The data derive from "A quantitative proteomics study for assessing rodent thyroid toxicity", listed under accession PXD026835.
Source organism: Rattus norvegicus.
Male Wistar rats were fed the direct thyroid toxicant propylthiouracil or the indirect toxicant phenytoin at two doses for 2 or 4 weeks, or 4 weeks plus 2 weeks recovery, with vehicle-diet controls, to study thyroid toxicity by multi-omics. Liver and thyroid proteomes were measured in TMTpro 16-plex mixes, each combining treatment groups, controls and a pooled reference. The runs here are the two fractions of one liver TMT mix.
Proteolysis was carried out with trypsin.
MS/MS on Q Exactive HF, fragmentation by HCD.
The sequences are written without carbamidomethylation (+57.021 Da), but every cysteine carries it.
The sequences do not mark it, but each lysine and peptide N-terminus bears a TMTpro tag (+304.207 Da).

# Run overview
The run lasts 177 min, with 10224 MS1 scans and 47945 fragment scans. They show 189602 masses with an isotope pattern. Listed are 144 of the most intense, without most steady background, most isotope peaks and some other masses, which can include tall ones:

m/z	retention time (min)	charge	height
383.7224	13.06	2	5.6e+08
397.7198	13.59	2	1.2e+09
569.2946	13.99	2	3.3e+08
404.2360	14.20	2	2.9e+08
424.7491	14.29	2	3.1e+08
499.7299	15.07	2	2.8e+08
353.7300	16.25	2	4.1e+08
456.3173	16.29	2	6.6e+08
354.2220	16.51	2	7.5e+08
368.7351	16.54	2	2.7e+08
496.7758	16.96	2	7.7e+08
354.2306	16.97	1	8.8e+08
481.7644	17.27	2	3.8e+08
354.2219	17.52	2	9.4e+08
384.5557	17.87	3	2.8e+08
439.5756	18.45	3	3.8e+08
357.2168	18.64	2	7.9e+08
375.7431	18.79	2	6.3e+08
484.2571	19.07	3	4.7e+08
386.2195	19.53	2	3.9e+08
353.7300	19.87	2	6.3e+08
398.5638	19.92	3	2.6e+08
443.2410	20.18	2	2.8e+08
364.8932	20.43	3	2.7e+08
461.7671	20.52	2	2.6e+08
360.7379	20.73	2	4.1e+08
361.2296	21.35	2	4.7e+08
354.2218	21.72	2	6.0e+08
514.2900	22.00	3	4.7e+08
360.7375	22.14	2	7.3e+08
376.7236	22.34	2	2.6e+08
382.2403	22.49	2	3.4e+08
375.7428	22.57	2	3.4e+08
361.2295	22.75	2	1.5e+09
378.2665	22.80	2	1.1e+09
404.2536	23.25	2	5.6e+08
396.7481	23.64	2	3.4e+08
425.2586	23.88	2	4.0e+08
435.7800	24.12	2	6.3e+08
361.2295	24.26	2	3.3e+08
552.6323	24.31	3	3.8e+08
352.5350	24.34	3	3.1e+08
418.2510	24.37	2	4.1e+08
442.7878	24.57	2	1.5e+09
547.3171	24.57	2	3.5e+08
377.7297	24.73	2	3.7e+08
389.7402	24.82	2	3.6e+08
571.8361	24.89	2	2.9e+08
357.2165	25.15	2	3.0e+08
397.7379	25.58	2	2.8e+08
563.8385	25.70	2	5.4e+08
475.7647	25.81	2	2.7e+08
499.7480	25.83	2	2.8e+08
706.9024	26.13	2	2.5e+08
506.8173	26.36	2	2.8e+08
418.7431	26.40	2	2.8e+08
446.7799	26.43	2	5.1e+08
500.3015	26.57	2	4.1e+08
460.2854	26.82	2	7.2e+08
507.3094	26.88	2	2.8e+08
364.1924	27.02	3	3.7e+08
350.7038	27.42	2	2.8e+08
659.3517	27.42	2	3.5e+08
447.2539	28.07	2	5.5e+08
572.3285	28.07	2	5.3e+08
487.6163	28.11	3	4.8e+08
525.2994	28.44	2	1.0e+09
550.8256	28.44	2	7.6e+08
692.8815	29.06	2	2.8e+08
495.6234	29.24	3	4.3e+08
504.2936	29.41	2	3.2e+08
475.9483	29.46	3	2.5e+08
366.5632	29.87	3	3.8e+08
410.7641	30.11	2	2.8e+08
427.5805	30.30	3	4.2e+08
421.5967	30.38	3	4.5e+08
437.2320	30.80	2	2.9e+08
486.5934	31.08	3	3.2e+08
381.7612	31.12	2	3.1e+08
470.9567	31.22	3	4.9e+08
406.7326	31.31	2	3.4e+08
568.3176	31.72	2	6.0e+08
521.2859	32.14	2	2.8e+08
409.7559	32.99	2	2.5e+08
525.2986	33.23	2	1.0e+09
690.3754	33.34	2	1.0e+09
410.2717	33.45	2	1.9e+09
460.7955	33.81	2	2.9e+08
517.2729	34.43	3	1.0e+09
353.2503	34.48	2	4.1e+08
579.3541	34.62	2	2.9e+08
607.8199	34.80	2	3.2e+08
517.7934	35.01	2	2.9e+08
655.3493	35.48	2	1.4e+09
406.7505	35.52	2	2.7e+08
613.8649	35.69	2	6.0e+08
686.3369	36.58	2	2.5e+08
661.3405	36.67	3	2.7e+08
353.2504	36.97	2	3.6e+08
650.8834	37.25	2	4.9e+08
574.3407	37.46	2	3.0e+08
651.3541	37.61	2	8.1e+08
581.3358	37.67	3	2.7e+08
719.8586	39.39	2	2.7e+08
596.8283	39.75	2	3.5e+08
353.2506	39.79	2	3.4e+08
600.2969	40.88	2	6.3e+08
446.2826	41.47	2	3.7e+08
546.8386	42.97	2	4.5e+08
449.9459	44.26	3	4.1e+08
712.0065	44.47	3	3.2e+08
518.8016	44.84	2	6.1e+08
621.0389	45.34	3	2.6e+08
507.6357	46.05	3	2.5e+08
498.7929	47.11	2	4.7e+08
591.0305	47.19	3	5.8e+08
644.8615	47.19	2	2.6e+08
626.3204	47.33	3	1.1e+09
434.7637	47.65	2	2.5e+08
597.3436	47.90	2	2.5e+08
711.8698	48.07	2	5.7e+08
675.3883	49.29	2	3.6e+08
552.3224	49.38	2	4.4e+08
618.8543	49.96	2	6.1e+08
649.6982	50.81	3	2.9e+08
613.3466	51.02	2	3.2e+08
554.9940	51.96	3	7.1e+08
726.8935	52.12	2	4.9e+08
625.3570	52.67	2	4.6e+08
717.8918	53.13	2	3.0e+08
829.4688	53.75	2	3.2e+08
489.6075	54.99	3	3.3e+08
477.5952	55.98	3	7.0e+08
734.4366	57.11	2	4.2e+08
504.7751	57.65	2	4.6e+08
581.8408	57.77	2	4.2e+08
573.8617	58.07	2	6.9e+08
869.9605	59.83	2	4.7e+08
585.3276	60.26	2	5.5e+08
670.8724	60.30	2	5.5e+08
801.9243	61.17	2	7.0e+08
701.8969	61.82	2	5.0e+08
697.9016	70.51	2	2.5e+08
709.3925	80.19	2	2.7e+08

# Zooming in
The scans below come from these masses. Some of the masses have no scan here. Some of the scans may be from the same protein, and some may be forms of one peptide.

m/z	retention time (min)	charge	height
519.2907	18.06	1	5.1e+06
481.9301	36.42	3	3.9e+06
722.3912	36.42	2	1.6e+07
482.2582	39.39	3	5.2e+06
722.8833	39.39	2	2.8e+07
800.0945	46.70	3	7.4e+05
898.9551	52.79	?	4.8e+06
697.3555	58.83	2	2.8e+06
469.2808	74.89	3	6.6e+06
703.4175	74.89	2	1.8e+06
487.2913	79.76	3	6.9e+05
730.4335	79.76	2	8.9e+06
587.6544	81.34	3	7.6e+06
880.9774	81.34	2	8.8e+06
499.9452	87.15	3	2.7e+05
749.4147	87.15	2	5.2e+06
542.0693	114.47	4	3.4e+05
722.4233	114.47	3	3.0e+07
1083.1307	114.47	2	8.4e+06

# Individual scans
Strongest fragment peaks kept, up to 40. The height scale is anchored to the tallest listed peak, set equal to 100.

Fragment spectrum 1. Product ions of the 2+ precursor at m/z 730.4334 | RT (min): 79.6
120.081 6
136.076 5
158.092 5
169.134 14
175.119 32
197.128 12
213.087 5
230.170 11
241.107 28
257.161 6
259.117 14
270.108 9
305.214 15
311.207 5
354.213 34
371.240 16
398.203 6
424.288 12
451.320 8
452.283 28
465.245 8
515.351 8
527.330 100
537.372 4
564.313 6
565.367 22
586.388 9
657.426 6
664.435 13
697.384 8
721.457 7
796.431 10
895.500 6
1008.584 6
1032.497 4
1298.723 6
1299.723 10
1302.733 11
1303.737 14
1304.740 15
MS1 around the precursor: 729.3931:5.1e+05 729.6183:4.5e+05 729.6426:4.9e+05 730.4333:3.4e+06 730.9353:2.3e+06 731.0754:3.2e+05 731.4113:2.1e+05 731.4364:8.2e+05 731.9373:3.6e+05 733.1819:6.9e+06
Call: FLVGPDGVPVR (0.99)
Protein: Glutathione peroxidase 1 (Gpx1, P04041)
Peaks accounted for: 175.119 y(1); 371.240 y(3); 527.330 y(5); 796.431 y(8); 895.500 y(9); 1008.584 y(10); 452.283 b(1); 565.367 b(2); 664.435 b(3); 721.457 b(4); 158.092 y(1)-NH3; 257.161 y(2)-NH3; 354.213 y(3)-NH3; 424.288 a(1); 537.372 a(2); 169.134 int. VP-CO; 197.128 int. VP; 213.087 int. PD; 270.108 int. GPD; 120.081 imm F; 305.214 intact tag

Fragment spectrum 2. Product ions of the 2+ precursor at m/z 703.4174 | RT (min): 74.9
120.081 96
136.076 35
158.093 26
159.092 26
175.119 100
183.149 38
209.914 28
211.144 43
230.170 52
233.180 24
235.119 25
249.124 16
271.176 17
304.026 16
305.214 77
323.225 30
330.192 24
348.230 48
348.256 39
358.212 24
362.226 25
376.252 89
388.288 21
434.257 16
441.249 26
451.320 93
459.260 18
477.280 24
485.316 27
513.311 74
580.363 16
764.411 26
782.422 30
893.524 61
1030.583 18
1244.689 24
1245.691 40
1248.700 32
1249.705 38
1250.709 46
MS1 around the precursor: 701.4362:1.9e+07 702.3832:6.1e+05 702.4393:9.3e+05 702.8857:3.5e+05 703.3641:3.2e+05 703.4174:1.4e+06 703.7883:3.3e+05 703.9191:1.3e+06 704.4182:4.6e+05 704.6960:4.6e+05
Call: AHPLFTFLR (0.99)
Protein: Glutathione peroxidase 1 (Gpx1, P04041)
Peaks accounted for: 175.119 y(1); 893.524 y(7); 1030.583 y(8); 376.252 b(1); 513.311 b(2); 362.226 b(4)^2; 158.093 y(1)-NH3; 271.176 y(2)-NH3; 477.280 b(6)-H2O^2; 348.256 a(1); 485.316 a(2); 358.212 int. PLF; 459.260 int. PLFT; 120.081 imm F; 305.214 intact tag

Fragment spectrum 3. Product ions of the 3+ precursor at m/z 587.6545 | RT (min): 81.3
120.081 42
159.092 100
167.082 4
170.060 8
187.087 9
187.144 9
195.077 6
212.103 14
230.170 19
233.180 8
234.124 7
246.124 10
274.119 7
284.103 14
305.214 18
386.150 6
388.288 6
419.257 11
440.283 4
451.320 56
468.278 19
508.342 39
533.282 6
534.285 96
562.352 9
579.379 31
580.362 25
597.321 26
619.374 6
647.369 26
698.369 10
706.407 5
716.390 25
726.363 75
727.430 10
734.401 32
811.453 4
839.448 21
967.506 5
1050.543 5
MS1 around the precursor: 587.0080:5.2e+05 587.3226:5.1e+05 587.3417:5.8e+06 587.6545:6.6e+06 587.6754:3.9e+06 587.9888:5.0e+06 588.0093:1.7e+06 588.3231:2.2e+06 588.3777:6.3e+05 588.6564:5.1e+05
Call: NDISWNFEK (0.99)
Protein: Glutathione peroxidase 1 (Gpx1, P04041)
Peaks accounted for: 451.320 y(1); 580.362 y(2); 727.430 y(3); 419.257 b(1); 534.285 b(2); 647.369 b(3); 734.401 b(4); 562.352 y(2)-H2O; 716.390 b(4)-H2O; 619.374 a(3); 706.407 a(4); 246.124 int. SW-CO; 274.119 int. SW; 120.081 imm F; 159.092 imm W; 305.214 intact tag

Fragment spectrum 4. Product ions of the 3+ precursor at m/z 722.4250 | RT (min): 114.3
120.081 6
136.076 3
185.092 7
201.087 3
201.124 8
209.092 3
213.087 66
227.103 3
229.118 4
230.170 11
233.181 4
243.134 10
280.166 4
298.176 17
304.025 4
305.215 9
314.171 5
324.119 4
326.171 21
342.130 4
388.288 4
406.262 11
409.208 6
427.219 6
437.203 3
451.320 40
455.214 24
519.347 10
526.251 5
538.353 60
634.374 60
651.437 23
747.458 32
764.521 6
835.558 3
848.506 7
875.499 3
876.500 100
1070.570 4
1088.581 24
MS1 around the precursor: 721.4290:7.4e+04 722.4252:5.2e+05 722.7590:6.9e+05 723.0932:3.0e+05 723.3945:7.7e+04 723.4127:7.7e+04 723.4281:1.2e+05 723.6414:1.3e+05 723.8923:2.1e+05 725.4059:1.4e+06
Call: TIDIEPDIEALLSK (0.99)
Protein: Glutathione peroxidase 1 (Gpx1, P04041)
Peaks accounted for: 451.320 y(1); 538.353 y(2); 651.437 y(3); 764.521 y(4); 835.558 y(5); 406.262 b(1); 519.347 b(2); 634.374 b(3); 747.458 b(4); 876.500 b(5); 1088.581 b(7); 1070.570 b(7)-H2O; 848.506 a(5); 185.092 int. PD-CO; 201.087 int. EA; 201.124 int. LS; 209.092 int. EP-H2O; 213.087 int. PD; 227.103 int. EP; 229.118 int. ID; 243.134 int. IE; 314.171 int. IEA; 324.119 int. EPD-H2O; 326.171 int. PDI; 342.130 int. EPD; 455.214 int. DIEP; 526.251 int. PDIEA; 305.215 intact tag

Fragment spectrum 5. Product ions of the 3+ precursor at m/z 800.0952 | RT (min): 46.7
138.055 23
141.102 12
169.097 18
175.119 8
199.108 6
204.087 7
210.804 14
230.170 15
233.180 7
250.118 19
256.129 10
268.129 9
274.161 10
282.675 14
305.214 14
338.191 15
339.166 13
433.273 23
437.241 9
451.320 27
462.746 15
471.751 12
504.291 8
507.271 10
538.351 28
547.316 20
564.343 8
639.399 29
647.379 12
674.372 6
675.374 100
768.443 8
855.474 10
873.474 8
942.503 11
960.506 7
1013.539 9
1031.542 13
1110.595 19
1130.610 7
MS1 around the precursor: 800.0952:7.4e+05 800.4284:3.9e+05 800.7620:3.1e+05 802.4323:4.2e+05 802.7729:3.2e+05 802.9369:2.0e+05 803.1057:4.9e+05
Call: QNQPTSAVSAPASSETSK (0.99)
Protein: E3 SUMO-protein ligase RanBP2 (Ranbp2, A0A8I5YC36)
Peaks accounted for: 451.320 y(1); 538.351 y(2); 639.399 y(3); 768.443 y(4); 855.474 y(5); 942.503 y(6); 471.751 y(6)^2; 1013.539 y(7); 507.271 y(7)^2; 1110.595 y(8); 433.273 b(1); 547.316 b(2); 675.374 b(3); 873.474 b(5); 960.506 b(6); 1031.542 b(7); 1130.610 b(8); 462.746 y(6)-H2O^2; 647.379 a(3); 141.102 int. AP-CO; 169.097 int. AP; 199.108 int. PT; 256.129 int. SAP; 305.214 intact tag

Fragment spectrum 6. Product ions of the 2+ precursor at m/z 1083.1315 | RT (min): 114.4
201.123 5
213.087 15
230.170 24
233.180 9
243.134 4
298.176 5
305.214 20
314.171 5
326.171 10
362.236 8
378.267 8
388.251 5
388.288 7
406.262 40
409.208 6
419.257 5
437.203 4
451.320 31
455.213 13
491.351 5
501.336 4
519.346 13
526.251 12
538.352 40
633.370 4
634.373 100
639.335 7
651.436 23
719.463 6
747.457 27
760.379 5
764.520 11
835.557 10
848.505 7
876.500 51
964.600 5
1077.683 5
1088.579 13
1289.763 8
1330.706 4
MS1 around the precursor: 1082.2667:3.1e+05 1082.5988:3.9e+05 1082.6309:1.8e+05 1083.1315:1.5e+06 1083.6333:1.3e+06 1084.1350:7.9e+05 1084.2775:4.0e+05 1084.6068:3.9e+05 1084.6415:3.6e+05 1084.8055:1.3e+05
Same neutral mass as scan 4, at another charge and at about the same time. Shared peaks include scan 4's b(4), b(5), b(7), y(1), y(2), y(3), y(4) and y(5).
Call: TIDIEPDIEALLSK (0.99)
Protein: Glutathione peroxidase 1 (Gpx1, P04041)
Peaks accounted for: 451.320 y(1); 538.352 y(2); 651.436 y(3); 764.520 y(4); 835.557 y(5); 964.600 y(6); 1077.683 y(7); 1289.763 y(9); 406.262 b(1); 519.346 b(2); 634.373 b(3); 747.457 b(4); 876.500 b(5); 1088.579 b(7); 1330.706 b(9); 501.336 b(2)-H2O; 378.267 a(1); 491.351 a(2); 719.463 a(4); 848.505 a(5); 201.123 int. LS; 213.087 int. PD; 243.134 int. IE; 314.171 int. IEA; 326.171 int. PDI; 455.213 int. DIEP; 526.251 int. PDIEA; 639.335 int. PDIEAL; 305.214 intact tag

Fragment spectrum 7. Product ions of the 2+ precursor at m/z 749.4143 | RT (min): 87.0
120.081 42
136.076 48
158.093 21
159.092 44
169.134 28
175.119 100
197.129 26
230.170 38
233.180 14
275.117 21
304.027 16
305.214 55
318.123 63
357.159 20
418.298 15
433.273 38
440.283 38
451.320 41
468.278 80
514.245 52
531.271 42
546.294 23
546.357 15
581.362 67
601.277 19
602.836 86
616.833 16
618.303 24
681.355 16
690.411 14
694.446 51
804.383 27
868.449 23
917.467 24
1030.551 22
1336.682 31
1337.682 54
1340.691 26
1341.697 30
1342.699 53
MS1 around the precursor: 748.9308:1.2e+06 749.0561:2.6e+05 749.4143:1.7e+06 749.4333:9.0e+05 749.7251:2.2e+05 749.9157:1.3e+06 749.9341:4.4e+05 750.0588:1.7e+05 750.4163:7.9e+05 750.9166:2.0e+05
Call: YIIWSPVCR (0.99)
Protein: Glutathione peroxidase 1 (Gpx1, P04041)
Peaks accounted for: 175.119 y(1); 531.271 y(4); 618.303 y(5); 804.383 y(6); 917.467 y(7); 1030.551 y(8); 468.278 b(1); 581.362 b(2); 694.446 b(3); 158.093 y(1)-NH3; 318.123 y(2)-NH3; 514.245 y(4)-NH3; 601.277 y(5)-NH3; 440.283 a(1); 169.134 int. PV-CO; 197.129 int. PV; 357.159 int. PVC; 136.076 imm Y; 159.092 imm W; 305.214 intact tag

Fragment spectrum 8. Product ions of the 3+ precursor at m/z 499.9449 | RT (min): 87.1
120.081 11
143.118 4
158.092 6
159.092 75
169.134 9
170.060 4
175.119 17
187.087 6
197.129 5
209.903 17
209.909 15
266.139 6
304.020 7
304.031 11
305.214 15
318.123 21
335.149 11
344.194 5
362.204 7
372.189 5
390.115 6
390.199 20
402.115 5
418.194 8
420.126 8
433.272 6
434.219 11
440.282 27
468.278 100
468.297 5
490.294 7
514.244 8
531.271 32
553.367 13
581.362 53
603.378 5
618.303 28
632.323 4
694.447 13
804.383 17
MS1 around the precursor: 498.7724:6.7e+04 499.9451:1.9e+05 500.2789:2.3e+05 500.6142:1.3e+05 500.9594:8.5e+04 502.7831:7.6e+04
The same neutral mass as scan 7, in a different charge state and at about the same time. Recurring here: that scan's b(1), b(2), b(3), y(1), y(4), y(5) and y(6).
Call: YIIWSPVCR (0.99)
Protein: Glutathione peroxidase 1 (Gpx1, P04041)
Peaks accounted for: 175.119 y(1); 335.149 y(2); 434.219 y(3); 531.271 y(4); 266.139 y(4)^2; 618.303 y(5); 804.383 y(6); 468.278 b(1); 581.362 b(2); 694.447 b(3); 158.092 y(1)-NH3; 318.123 y(2)-NH3; 514.244 y(4)-NH3; 440.282 a(1); 553.367 a(2); 169.134 int. PV-CO; 197.129 int. PV; 159.092 imm W; 305.214 intact tag

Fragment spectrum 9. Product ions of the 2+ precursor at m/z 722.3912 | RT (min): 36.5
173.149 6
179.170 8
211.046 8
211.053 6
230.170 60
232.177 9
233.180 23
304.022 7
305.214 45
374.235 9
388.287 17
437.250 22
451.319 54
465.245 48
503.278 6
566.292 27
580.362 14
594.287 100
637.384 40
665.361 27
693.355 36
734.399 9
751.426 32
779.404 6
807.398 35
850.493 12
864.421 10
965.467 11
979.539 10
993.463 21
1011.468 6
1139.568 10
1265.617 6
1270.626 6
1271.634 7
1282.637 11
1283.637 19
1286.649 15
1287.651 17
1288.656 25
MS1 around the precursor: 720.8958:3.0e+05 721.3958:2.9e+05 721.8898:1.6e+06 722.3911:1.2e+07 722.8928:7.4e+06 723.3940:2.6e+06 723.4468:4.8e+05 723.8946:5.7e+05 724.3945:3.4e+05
Call: CEVNGEK (0.99)
Protein: Glutathione peroxidase 1 (Gpx1, P04041)
Peaks accounted for: 451.319 y(1); 580.362 y(2); 637.384 y(3); 751.426 y(4); 850.493 y(5); 979.539 y(6); 465.245 b(1); 594.287 b(2); 693.355 b(3); 807.398 b(4); 864.421 b(5); 993.463 b(6); 734.399 y(4)-NH3; 437.250 a(1); 566.292 a(2); 665.361 a(3); 779.404 a(4); 965.467 a(6); 305.214 intact tag

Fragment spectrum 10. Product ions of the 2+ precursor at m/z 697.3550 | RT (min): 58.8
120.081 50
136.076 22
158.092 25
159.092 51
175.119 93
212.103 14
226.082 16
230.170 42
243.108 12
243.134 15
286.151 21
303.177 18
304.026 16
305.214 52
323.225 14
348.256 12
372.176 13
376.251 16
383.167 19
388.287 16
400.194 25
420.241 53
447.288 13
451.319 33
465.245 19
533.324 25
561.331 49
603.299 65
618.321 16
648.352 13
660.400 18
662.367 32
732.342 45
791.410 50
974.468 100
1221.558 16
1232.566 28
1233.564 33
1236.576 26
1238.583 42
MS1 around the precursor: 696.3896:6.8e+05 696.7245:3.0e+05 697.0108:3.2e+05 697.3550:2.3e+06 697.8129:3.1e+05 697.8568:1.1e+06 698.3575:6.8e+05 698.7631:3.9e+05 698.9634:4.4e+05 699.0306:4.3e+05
Call: DLEEWNQR (0.99)
Protein: Clathrin light chain B (Cltb, P08082)
Peaks accounted for: 175.119 y(1); 303.177 y(2); 603.299 y(4); 732.342 y(5); 974.468 y(7); 420.241 b(1); 533.324 b(2); 662.367 b(3); 791.410 b(4); 158.092 y(1)-NH3; 286.151 y(2)-NH3; 400.194 y(3)-NH3; 243.108 int. NQ; 243.134 int. LE; 372.176 int. LEE; 159.092 imm W; 305.214 intact tag

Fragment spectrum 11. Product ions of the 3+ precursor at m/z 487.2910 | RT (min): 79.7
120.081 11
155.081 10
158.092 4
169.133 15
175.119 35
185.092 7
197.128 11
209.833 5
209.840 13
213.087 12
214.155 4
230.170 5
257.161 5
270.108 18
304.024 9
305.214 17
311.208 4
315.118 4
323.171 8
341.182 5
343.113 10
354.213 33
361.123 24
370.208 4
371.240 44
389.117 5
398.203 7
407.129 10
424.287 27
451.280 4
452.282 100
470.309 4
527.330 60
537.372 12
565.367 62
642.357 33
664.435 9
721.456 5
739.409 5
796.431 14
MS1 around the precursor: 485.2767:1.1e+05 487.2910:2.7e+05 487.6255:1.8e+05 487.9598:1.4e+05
The same neutral mass as scan 1, at another charge and at about the same time. Recurring here: scan 1's b(1), b(2), b(3), b(4), y(1), y(3), y(5) and y(8).
Call: FLVGPDGVPVR (0.99)
Protein: Glutathione peroxidase 1 (Gpx1, P04041)
Peaks accounted for: 175.119 y(1); 371.240 y(3); 470.309 y(4); 527.330 y(5); 642.357 y(6); 739.409 y(7); 370.208 y(7)^2; 796.431 y(8); 452.282 b(1); 565.367 b(2); 664.435 b(3); 721.456 b(4); 158.092 y(1)-NH3; 257.161 y(2)-NH3; 354.213 y(3)-NH3; 424.287 a(1); 537.372 a(2); 155.081 int. GP; 169.133 int. VP-CO; 185.092 int. PD-CO; 197.128 int. VP; 213.087 int. PD; 270.108 int. GPD; 120.081 imm F; 305.214 intact tag

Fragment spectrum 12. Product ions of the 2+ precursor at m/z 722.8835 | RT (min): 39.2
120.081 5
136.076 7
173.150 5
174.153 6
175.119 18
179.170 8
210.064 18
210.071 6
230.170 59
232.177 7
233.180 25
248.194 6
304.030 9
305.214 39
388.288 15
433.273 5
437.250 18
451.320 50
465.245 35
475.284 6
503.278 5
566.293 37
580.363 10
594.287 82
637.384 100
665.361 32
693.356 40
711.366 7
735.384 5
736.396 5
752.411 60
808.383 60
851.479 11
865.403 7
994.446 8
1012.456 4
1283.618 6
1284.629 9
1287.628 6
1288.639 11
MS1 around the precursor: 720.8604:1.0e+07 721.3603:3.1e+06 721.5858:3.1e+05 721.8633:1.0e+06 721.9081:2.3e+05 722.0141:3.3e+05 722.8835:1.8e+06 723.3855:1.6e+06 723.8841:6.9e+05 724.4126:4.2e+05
Against scan 9, the neutral mass is about 0.98 Da heavier. Recurring here: scan 9's b(1), b(2), b(3), y(1), y(2) and y(3). Moved by the same mass: that scan's b(4) to 808.383, b(5) to 865.403, b(6) to 994.446, y(4) to 752.411, y(5) to 851.479.
Call: CEVN(deam)GEK (0.99)
Protein: Glutathione peroxidase 1 (Gpx1, P04041)
Peaks accounted for: 451.320 y(1); 580.363 y(2); 637.384 y(3); 752.411 y(4); 851.479 y(5); 465.245 b(1); 594.287 b(2); 693.356 b(3); 808.383 b(4); 865.403 b(5); 994.446 b(6); 735.384 y(4)-NH3; 437.250 a(1); 566.293 a(2); 665.361 a(3); 305.214 intact tag

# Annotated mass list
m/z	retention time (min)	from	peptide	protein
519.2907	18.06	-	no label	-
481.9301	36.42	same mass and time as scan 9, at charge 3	CEVNGEK	Gpx1
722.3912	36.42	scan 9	CEVNGEK	Gpx1
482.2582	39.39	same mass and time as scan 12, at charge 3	CEVN(deam)GEK	Gpx1
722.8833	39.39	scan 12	CEVN(deam)GEK	Gpx1
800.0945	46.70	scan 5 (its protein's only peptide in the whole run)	QNQPTSAVSAPASSETSK	Ranbp2 (rests on one peptide)
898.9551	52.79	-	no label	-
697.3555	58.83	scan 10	DLEEWNQR	Cltb
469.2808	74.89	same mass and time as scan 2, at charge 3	AHPLFTFLR	Gpx1
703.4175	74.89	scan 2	AHPLFTFLR	Gpx1
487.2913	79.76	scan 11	FLVGPDGVPVR	Gpx1
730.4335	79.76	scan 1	FLVGPDGVPVR	Gpx1
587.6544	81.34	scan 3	NDISWNFEK	Gpx1
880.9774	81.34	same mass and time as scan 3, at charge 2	NDISWNFEK	Gpx1
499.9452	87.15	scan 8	YIIWSPVCR	Gpx1
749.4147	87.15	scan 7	YIIWSPVCR	Gpx1
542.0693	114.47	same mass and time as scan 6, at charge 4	TIDIEPDIEALLSK	Gpx1
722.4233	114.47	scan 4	TIDIEPDIEALLSK	Gpx1
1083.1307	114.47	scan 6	TIDIEPDIEALLSK	Gpx1

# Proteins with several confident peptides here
- Scans 1, 2, 3, 4, 6, 7, 8, 9, 11 and 12: 6 peptides of Glutathione peroxidase 1 (Gpx1, P04041). These scans cover residues 113-128, 147-175 and 183-196 of its 201 residues.